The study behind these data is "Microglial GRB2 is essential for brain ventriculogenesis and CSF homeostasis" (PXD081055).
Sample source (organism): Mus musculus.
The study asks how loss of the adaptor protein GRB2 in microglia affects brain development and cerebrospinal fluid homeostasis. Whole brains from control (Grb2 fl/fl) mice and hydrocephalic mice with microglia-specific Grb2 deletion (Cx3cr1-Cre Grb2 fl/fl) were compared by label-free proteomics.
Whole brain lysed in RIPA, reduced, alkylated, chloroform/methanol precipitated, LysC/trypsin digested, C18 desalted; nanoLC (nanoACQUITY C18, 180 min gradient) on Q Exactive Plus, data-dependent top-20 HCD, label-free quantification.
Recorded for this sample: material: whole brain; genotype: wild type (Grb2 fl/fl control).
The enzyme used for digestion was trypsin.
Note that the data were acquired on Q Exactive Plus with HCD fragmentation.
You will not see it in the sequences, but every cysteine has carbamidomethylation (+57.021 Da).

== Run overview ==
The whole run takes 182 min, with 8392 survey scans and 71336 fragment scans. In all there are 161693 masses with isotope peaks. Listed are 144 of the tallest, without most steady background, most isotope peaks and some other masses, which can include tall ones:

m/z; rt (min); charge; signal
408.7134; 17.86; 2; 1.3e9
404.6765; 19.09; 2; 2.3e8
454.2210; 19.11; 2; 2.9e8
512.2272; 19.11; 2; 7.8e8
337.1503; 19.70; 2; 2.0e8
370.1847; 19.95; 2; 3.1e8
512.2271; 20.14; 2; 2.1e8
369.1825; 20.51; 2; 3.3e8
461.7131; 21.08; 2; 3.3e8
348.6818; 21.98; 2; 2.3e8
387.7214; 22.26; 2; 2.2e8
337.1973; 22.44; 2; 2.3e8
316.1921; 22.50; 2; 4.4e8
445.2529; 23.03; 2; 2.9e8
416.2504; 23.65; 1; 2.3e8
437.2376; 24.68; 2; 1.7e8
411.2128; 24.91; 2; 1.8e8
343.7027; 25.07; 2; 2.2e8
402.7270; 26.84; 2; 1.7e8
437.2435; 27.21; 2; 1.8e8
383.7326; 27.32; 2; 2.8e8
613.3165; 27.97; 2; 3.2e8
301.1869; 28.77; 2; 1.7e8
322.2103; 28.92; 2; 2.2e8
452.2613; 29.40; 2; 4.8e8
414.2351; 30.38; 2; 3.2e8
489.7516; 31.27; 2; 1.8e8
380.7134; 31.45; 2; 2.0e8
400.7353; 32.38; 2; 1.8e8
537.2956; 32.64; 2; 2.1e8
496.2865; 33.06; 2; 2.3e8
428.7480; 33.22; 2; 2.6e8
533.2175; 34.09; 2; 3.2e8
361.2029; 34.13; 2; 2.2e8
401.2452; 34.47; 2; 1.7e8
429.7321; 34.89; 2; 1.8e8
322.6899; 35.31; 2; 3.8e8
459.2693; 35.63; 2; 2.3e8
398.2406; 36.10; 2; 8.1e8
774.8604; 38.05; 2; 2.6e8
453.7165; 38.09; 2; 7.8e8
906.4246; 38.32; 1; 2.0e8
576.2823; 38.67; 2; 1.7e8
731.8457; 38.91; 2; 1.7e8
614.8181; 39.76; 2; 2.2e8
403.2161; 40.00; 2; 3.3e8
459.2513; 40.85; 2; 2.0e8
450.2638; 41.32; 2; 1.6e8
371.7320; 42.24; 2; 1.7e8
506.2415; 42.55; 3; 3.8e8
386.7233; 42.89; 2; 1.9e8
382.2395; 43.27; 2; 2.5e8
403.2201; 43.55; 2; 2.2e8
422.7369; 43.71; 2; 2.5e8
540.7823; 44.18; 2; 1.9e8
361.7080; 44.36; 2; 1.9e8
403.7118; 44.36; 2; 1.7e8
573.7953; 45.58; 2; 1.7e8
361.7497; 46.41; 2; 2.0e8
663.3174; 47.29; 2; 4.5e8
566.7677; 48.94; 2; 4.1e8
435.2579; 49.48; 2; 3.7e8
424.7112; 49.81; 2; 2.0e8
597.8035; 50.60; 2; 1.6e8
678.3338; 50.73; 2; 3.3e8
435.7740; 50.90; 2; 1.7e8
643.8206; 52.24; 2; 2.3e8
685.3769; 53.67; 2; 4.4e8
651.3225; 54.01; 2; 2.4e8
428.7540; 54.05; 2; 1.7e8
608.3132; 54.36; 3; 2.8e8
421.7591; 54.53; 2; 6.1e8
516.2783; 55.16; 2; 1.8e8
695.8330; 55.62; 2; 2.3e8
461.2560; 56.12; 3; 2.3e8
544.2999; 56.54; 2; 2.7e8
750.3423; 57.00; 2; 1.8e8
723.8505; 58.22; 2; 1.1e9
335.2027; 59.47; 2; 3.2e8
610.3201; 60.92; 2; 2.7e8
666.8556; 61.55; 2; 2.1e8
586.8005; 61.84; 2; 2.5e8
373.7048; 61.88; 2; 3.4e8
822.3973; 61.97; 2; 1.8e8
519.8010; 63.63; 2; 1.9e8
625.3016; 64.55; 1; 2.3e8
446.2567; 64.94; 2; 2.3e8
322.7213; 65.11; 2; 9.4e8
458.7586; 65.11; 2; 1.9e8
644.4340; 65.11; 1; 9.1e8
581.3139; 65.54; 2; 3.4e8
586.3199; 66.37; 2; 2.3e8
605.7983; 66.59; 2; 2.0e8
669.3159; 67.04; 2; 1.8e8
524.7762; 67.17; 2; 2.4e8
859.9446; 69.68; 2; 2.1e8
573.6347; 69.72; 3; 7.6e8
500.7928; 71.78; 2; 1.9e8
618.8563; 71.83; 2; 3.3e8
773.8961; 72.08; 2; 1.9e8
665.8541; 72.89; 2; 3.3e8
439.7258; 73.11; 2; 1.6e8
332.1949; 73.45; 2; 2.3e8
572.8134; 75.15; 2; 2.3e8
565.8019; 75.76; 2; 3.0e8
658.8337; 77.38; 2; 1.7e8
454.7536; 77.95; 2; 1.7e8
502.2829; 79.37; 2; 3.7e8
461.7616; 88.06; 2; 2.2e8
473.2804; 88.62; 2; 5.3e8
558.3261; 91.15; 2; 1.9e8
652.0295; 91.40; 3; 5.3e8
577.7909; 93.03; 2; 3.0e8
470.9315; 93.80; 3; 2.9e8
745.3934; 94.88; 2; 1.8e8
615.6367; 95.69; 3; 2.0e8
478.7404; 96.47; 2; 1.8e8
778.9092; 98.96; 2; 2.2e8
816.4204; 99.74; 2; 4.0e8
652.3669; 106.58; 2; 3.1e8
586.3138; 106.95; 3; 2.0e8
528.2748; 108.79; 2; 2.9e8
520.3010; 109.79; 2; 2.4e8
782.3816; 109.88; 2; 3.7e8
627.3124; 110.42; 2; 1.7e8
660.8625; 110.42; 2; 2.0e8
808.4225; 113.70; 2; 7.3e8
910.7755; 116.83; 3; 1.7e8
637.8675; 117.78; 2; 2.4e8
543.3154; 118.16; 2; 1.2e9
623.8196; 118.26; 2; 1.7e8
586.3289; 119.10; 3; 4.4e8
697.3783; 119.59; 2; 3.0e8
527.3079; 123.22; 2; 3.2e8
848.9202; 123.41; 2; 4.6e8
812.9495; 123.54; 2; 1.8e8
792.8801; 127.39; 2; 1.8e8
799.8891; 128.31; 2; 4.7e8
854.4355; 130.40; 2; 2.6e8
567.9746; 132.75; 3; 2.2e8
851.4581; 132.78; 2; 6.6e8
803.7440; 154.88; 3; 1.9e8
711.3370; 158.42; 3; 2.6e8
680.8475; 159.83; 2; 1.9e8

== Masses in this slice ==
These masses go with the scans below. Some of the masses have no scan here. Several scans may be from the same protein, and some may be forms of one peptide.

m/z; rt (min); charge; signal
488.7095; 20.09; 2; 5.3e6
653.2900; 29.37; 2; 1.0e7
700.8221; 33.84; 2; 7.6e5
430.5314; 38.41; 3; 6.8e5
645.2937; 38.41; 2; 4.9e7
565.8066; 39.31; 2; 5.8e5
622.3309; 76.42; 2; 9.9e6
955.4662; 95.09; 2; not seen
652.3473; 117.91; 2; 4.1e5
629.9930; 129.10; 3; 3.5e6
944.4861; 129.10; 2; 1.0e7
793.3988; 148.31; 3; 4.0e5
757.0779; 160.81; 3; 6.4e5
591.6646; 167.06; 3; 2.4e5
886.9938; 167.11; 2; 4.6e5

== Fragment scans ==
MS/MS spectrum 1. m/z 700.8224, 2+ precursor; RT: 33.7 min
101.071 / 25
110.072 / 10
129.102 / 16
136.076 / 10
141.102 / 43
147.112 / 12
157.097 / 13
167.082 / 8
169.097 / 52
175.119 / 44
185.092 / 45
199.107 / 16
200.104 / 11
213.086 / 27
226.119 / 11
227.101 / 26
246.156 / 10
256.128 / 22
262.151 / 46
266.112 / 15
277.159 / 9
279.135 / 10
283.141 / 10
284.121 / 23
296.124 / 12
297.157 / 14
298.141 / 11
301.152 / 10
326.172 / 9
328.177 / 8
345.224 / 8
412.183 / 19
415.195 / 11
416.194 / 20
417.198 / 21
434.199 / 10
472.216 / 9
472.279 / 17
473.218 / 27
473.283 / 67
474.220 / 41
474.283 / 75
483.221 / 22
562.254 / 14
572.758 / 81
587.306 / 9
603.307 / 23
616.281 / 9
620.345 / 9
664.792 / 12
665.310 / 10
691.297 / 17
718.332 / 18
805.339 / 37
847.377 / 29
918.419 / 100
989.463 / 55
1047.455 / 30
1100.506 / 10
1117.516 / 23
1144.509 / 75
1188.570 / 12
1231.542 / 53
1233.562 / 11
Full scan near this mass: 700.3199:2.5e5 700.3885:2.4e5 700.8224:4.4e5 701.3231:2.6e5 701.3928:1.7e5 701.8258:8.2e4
Possible sequences:
* DPAQALNEQGDSR, 0.99
Explained peaks:
y8 918.419
y9 989.463
y2 262.151
a2 185.092
y1 175.119
y7 805.339
b2 213.086
Imm-Q 101.071
y10 1117.516
b3 284.121
b5 483.221
a3 256.128
y4-H2O 416.194
b4 412.183
y6 691.297
b3-H2O 266.112
internal-PAQ 297.157
y5 562.254
y11 1188.570
y4 434.199
y10-NH3 1100.506

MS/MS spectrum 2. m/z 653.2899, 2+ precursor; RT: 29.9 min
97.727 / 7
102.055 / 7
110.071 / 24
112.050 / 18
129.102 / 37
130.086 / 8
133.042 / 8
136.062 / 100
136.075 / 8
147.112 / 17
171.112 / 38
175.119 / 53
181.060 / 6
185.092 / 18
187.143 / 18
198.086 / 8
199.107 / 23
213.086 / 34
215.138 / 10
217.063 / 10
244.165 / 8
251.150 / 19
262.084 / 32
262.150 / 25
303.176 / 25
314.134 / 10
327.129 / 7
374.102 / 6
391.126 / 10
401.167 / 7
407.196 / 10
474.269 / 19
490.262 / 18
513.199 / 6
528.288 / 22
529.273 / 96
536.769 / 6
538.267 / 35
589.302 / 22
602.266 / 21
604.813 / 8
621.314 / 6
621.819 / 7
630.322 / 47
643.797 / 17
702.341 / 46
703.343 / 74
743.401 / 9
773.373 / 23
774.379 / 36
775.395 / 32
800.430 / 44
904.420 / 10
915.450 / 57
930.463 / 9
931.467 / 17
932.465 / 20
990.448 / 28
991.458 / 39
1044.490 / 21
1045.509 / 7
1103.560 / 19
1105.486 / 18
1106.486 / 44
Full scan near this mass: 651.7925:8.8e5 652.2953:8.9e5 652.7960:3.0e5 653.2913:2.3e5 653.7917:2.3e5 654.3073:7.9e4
Possible sequences:
* M[+15.9949]NEDGLTPEQR, 0.99
Explained peaks:
y4 529.273
y8 915.450
y1 175.119
y5 630.322
y7 800.430
b2 262.084
y2 303.176
y9 1044.490
b3 391.126
y6 743.401
b2-CH4SO 198.086
Imm-E 102.055
b3-CH4SO 327.129
b3-NH3 374.102
Looks chimeric with: TPDSEAPDVESR [z=2] - b2 199.107, y2 262.150, b3 314.134, b4 401.167, y4 490.262, y6 702.341, y7 773.373

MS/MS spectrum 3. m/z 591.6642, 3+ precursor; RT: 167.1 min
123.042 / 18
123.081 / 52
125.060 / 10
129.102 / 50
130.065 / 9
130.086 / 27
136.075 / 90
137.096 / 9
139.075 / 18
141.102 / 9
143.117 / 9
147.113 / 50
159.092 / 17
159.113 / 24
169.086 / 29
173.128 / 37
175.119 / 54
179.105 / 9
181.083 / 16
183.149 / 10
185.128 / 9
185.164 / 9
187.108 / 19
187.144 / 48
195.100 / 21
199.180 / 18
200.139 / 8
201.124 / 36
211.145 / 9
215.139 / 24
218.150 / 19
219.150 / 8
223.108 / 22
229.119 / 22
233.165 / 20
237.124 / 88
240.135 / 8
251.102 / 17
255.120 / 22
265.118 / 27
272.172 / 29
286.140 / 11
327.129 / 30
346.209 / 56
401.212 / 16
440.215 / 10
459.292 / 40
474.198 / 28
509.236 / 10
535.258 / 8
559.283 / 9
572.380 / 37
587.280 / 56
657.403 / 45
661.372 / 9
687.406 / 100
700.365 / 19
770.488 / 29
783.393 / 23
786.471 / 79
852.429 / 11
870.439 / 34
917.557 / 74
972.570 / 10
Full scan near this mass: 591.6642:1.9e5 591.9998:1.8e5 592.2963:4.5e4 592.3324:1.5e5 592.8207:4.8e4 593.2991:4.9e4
Possible sequences:
* LPNDFLTSVVDLIGAAK, 0.99
Explained peaks:
y7 687.406
y8 786.471
b5 587.280
y4 346.209
y1 147.113
y1-H2O 129.102
y5 459.292
y6 572.380
y2-NH3 201.124
b8-H2O 870.439
internal-PND 327.129
internal-PNDF 474.198
y1-NH3 130.086
b7-H2O 783.393
y2 218.150
b6 700.365
b4 440.215
a2 183.149
y10 972.570
a5 559.283
b2 211.145
y2-H2O 200.139

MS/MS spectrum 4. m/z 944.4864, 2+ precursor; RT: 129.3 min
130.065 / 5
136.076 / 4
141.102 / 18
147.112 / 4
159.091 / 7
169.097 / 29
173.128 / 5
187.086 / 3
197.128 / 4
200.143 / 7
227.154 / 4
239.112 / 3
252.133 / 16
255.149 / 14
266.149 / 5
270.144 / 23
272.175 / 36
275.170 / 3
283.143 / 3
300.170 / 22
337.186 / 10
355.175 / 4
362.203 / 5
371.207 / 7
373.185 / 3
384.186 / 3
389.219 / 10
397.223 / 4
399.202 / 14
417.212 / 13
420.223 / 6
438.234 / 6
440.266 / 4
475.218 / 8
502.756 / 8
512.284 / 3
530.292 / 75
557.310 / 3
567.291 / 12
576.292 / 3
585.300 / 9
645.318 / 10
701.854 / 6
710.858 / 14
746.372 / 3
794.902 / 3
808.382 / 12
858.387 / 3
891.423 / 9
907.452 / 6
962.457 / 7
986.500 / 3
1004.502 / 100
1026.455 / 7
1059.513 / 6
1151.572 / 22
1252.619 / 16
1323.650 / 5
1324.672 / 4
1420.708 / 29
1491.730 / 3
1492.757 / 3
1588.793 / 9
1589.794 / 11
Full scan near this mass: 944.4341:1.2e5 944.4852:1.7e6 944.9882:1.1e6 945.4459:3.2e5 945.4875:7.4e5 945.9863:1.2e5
Possible sequences:
* WLPAPATFPVYDPASGAK, 0.99
Explained peaks:
y10 1004.502
y6 530.292
a2 272.175
y14 1420.708
internal-PA 169.097
internal-PAT 270.144
y11 1151.572
b2 300.170
internal-PA-CO 141.102
y12 1252.619
internal-PAT-H2O 252.133
y14^2 710.858
internal-PATF 417.212
y8 808.382
y16 iso1 1589.794
internal-PAPA 337.186
y7 645.318
y16 1588.793
internal-PAPATF 585.300
internal-PVYD 475.218
y10^2 502.756
Imm-W 159.091
y14-H2O^2 701.854
internal-PAPAT 438.234
y9 907.452
y4 362.203
y13 1323.650
internal-PAP 266.149
b3 397.223
y1 147.112
internal-PV 197.128
Imm-Y 136.076
y6-H2O 512.284
y16^2 794.902
y10-H2O 986.500
y3 275.170
y11^2 576.292
internal-PASGA 384.186
y15^2 746.372

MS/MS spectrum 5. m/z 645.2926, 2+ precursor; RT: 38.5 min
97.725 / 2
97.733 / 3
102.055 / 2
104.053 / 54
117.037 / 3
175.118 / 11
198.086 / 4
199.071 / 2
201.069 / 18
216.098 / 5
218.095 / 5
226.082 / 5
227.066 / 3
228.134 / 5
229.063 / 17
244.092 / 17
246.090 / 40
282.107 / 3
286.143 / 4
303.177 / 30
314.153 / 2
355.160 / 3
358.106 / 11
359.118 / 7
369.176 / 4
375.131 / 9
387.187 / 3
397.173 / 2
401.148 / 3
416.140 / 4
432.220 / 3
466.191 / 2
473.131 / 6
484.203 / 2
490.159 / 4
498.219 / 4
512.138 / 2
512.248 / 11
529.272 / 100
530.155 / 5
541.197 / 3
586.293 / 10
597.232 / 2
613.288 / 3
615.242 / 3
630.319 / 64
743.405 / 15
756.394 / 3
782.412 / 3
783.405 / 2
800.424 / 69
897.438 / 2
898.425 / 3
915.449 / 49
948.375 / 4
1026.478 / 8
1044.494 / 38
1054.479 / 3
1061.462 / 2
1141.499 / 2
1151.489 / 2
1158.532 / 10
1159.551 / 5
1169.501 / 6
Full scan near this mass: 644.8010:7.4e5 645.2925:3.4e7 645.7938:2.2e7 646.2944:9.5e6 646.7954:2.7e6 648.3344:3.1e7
Against scan 2, this peptide measures about 15.99 Da lighter. The peaks in common include scan 2's y1, y2, y4, y5, y6, y7, y8 and y9. Moved by the same mass: scan 2's b2 to 246.090, b3 to 375.131.
Possible sequences:
* MNEDGLTPEQR, 0.99
Explained peaks:
y4 529.272
y7 800.424
y5 630.319
Imm-M 104.053
y8 915.449
b2 246.090
y9 1044.494
y2 303.177
internal-NE 244.092
b2-NH3 229.063
y6 743.405
y4-NH3 512.248
y1 175.118
b3-NH3 358.106
y10 1158.532
b3 375.131
y9-H2O 1026.478
internal-NED 359.118
b4-NH3 473.131
internal-NE-H2O 226.082
internal-NE-CO 216.098
a2 218.095
b5-NH3 530.155
b4 490.159
internal-NEDG 416.140
y5-NH3 613.288
y7-H2O 782.412
y8-NH3 898.425
internal-DGLT 387.187
y3 432.220
internal-PEQ 355.160
y8-H2O 897.438
Imm-E 102.055
y7-NH3 783.405
y10-NH3 1141.499

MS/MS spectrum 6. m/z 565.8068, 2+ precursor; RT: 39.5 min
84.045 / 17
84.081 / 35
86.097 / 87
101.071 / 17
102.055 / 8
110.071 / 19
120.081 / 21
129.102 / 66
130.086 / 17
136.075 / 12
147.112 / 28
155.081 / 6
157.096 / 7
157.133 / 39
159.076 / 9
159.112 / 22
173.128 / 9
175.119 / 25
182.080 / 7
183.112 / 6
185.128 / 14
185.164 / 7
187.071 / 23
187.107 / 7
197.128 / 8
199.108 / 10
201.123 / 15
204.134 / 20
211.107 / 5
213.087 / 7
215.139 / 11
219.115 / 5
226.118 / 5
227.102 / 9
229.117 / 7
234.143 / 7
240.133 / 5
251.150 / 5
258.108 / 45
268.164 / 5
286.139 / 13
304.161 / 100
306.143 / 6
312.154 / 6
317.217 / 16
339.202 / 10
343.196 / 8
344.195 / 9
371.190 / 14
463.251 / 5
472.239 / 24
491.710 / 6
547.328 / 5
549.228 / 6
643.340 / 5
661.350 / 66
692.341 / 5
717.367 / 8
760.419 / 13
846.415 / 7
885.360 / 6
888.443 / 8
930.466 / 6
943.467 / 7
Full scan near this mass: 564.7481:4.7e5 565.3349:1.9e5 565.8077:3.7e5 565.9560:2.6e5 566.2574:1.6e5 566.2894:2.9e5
Possible sequences:
* GEALVPTTQSK, 0.99
Explained peaks:
Imm-L/I 86.097
y1-H2O 129.102
y6 661.350
b3 258.108
Imm-K-NH3 84.081
y1 147.112
b2 187.071
y1-NH3 130.086
Imm-Q 101.071
Imm-E-H2O 84.045
b4 371.190
y7 760.419
y3-H2O 344.195
a2 159.076
a4 343.196
Imm-E 102.055
y2 234.143
y6-H2O 643.340
y4 463.251

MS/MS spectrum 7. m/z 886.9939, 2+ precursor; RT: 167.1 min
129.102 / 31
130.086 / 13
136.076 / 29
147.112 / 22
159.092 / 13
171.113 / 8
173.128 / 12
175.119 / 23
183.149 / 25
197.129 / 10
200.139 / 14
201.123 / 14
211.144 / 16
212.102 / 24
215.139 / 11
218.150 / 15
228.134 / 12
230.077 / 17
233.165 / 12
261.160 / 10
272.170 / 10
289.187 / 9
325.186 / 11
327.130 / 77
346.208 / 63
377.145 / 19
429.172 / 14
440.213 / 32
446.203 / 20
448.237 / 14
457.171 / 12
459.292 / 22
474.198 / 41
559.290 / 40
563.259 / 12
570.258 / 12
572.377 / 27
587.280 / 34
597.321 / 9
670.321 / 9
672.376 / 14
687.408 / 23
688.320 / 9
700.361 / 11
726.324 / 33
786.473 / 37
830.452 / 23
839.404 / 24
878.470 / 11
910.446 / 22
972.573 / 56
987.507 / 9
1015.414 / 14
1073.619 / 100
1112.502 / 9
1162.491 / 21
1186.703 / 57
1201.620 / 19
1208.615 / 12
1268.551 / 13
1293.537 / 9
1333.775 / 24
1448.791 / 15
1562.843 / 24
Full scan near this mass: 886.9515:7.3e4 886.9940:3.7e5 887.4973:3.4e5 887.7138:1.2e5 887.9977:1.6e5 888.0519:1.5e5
The same neutral mass as scan 3, at another charge and at about the same time. Recurring here: that scan's y1, y2, y4, y5, y6, y7, y8 and y10.
Possible sequences:
* LPNDFLTSVVDLIGAAK, 0.99
Explained peaks:
y11 1073.619
internal-PND 327.130
y4 346.208
y12 1186.703
y10 972.573
internal-PNDF 474.198
a5 559.290
y8 786.473
b5 587.280
b4 440.213
y1-H2O 129.102
y6 572.377
a2 183.149
y15 1562.843
internal-PN 212.102
y13 1333.775
y7 687.408
y16^2 830.452
y5 459.292
y1 147.112
b11 1201.620
internal-NDF 377.145
internal-ND 230.077
b2 211.144
y2 218.150
y14 1448.791
y2-H2O 200.139
y2-NH3 201.123
y1-NH3 130.086
b5-NH3 570.258
internal-FL-CO 233.165
b6 700.361
precursor-NH3^2 878.470
internal-LT 215.139
b3 325.186
internal-FL 261.160
internal-LT-H2O 197.129
y3 289.187
b9 987.507
internal-IG 171.113

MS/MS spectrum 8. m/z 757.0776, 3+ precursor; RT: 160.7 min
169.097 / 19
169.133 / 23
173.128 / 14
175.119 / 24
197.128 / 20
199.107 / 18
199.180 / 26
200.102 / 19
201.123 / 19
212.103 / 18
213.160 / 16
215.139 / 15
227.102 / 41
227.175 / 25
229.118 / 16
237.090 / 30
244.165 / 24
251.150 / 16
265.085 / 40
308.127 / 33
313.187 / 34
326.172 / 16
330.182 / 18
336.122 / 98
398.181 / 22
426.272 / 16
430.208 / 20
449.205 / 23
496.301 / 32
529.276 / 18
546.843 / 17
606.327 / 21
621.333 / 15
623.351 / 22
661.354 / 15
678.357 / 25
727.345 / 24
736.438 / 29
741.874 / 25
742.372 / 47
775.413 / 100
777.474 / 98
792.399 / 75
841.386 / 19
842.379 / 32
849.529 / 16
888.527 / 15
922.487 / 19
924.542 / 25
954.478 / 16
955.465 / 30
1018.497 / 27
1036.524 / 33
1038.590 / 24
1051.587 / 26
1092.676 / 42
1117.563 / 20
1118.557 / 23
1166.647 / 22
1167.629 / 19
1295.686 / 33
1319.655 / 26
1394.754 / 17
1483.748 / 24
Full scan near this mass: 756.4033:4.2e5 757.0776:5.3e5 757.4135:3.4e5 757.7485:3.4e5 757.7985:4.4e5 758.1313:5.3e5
Possible sequences:
* QPVGVAAIITPWNFPSAMITR, 0.90
Explained peaks:
y7 775.413
y9 1036.524
b8 736.438
y11 1319.655
y6 678.357
y1 175.119
b7 623.351
b7-NH3 606.327
y8 922.487

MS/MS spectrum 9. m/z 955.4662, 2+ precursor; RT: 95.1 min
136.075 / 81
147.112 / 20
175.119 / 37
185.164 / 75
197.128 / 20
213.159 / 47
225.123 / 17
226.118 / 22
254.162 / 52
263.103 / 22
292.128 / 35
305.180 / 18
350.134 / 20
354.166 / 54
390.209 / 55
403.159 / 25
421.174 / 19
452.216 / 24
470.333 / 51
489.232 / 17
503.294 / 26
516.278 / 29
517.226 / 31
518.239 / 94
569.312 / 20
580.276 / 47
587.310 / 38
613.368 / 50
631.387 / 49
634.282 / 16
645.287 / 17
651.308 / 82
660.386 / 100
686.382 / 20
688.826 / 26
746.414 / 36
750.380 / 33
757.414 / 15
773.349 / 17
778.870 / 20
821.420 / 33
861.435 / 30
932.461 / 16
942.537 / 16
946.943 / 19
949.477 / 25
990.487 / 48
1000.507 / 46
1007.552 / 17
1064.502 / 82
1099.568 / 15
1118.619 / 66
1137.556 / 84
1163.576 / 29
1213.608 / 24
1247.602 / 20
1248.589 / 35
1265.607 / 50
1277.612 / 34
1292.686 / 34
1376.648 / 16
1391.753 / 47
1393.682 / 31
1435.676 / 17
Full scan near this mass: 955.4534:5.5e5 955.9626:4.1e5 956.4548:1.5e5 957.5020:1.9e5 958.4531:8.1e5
Possible sequences:
* IVFDSANVDQAVAGAM[+15.9949]ASK, 0.99
Explained peaks:
y11 1064.502
y7 651.308
a2 185.164
b2 213.159
y6 580.276
y11-CH4SO 1000.507
y7-CH4SO 587.310
y13 1277.612
y8 750.380
y9 821.420
y12 1163.576
y6-CH4SO 516.278
y10 949.477
y4 452.216
y13-CH4SO 1213.608
y1 147.112
y8-CH4SO 686.382
internal-FDS 350.134
precursor-NH3^2 946.943
internal-FDSA 421.174
y3 305.180
y15 1435.676
y10-NH3 932.461
y7-NH3 634.282
y9-CH4SO 757.414
y12-CH4SO 1099.568

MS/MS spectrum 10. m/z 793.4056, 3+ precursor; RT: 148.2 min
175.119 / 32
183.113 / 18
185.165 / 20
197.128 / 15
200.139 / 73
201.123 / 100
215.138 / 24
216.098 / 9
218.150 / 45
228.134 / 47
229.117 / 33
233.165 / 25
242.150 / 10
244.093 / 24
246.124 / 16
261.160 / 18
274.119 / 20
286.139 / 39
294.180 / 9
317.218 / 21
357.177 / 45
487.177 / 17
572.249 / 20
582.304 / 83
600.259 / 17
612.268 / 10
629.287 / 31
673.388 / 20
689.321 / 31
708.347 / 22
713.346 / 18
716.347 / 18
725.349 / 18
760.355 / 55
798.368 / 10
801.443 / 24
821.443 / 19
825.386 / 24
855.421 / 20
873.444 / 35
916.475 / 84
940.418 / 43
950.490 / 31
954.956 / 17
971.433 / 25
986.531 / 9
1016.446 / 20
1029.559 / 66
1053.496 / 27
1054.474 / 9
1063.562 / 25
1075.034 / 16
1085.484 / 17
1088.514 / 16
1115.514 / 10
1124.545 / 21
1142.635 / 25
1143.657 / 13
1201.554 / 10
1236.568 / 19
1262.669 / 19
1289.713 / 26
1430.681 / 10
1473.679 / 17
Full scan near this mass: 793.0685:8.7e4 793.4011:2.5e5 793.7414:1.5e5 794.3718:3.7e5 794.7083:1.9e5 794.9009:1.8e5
Possible sequences:
* NLSNAEICSVFLLDQNELVAK picked at isotope +1, 0.90
Explained peaks:
y2-NH3 201.123
y8 916.475
a2 200.139
y9 1029.559
b2 228.134
internal-LDQ 357.177
y2 218.150
b6 629.287
y11 1289.713
y10 1142.635
b9-H2O 971.433
y7 801.443
y3 317.218
y6 673.388
b7-NH3 725.349
internal-DQNE 487.177
b10 1088.514
b6-NH3 612.268

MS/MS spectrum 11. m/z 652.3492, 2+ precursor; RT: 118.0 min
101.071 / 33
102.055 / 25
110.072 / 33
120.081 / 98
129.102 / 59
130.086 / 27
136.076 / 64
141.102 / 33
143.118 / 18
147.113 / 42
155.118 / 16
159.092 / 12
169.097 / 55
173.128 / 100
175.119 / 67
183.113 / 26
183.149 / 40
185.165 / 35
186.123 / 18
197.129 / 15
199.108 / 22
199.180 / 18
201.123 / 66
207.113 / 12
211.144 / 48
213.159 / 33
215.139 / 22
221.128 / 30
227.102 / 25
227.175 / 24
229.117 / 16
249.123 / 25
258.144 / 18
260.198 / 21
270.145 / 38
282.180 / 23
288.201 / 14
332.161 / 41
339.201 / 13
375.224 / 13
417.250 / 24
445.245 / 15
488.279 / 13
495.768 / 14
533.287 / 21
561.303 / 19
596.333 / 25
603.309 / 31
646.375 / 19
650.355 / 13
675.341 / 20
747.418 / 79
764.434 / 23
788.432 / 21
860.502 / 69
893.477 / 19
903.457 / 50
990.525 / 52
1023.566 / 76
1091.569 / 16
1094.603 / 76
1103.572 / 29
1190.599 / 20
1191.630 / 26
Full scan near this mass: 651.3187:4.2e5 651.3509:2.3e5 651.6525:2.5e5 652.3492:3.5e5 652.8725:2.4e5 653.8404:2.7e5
Possible sequences:
* LSSIDLNWDLK, 0.99
Explained peaks:
a2 173.128
b2 201.123
y1-H2O 129.102
y7 903.457
y1 147.113
b3-H2O 270.145
y9 1103.572
y1-NH3 130.086
b2-H2O 183.113
y2 260.198
y6 788.432
y5 675.341
y10 1190.599
y4 561.303
y3 375.224
Imm-W 159.092
Looks chimeric with: LPAYLTIQMVR [z=2] - y1 175.119, b2 211.144, b3 282.180, b4 445.245, y4 533.287, y6 747.418, y7 860.502, y8 1023.566, y9 1094.603

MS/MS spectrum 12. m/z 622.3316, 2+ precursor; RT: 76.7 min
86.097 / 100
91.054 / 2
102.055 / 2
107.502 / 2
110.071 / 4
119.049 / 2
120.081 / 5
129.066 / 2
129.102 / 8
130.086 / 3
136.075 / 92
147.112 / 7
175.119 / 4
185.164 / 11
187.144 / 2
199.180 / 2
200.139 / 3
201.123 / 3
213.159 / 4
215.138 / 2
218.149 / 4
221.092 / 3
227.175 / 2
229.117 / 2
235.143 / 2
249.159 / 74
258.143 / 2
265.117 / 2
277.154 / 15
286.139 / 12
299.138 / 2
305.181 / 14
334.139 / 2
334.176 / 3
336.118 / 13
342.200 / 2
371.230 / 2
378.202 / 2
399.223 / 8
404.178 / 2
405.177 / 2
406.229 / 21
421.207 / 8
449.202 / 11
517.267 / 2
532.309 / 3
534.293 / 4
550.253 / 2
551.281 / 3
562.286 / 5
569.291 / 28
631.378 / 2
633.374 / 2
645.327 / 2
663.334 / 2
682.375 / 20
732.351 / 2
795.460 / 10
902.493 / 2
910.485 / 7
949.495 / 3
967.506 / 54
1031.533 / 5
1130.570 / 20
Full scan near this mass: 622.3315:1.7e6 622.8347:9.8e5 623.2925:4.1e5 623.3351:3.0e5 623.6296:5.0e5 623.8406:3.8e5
Possible sequences:
* IYGDIIYTSAK, 0.99
Explained peaks:
Imm-L/I 86.097
Imm-Y 136.075
a2 249.159
y9 967.506
y5 569.291
y4 406.229
y10 1130.570
y6 682.375
b2 277.154
y3 305.181
internal-YGD 336.118
internal-GDI 286.139
b4 449.202
y7 795.460
y1-H2O 129.102
internal-GDII 399.223
a4 421.207
y1 147.112
y8 910.485
b5 562.286
y2 218.149
a5 534.293
y2-NH3 201.123
y9-H2O 949.495
y1-NH3 130.086
internal-YG 221.092
y2-H2O 200.139
b3 334.176
y5-H2O 551.281
internal-II 227.175
internal-II-CO 199.180
internal-YT 265.117
internal-DI 229.117
internal-DII 342.200
internal-IYT 378.202

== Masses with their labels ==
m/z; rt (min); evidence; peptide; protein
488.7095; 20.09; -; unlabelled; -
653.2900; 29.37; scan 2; M[+15.9949]NEDGLTPEQR; Vsnl1
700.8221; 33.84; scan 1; DPAQALNEQGDSR; Wdfy3
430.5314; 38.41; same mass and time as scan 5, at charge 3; MNEDGLTPEQR; Vsnl1
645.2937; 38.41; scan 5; MNEDGLTPEQR; Vsnl1
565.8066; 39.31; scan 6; GEALVPTTQSK; Wdfy3
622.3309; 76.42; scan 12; IYGDIIYTSAK; Aldh5a1
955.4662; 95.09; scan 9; IVFDSANVDQAVAGAM[+15.9949]ASK; Aldh5a1
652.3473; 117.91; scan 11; LSSIDLNWDLK; Fbxo42
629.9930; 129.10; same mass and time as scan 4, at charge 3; WLPAPATFPVYDPASGAK; Aldh5a1
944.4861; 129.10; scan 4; WLPAPATFPVYDPASGAK; Aldh5a1
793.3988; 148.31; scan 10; NLSNAEICSVFLLDQNELVAK picked at isotope +1; Pde2a
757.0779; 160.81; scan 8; QPVGVAAIITPWNFPSAMITR; Aldh5a1
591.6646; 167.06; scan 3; LPNDFLTSVVDLIGAAK; Cnksr2
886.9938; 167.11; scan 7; LPNDFLTSVVDLIGAAK; Cnksr2

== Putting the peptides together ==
- Scans 1 and 6: 2 peptides of WD repeat and FYVE domain-containing protein 3 (Wdfy3, Q6VNB8). These scans cover residues 522-534 and 2261-2271 of its 3508 residues.
- Scans 4, 8, 9 and 12: 4 peptides of Succinate-semialdehyde dehydrogenase, mitochondrial (Aldh5a1, Q8BWF0). These scans cover residues 57-74, 162-172, 181-201 and 302-320 of its 523 residues.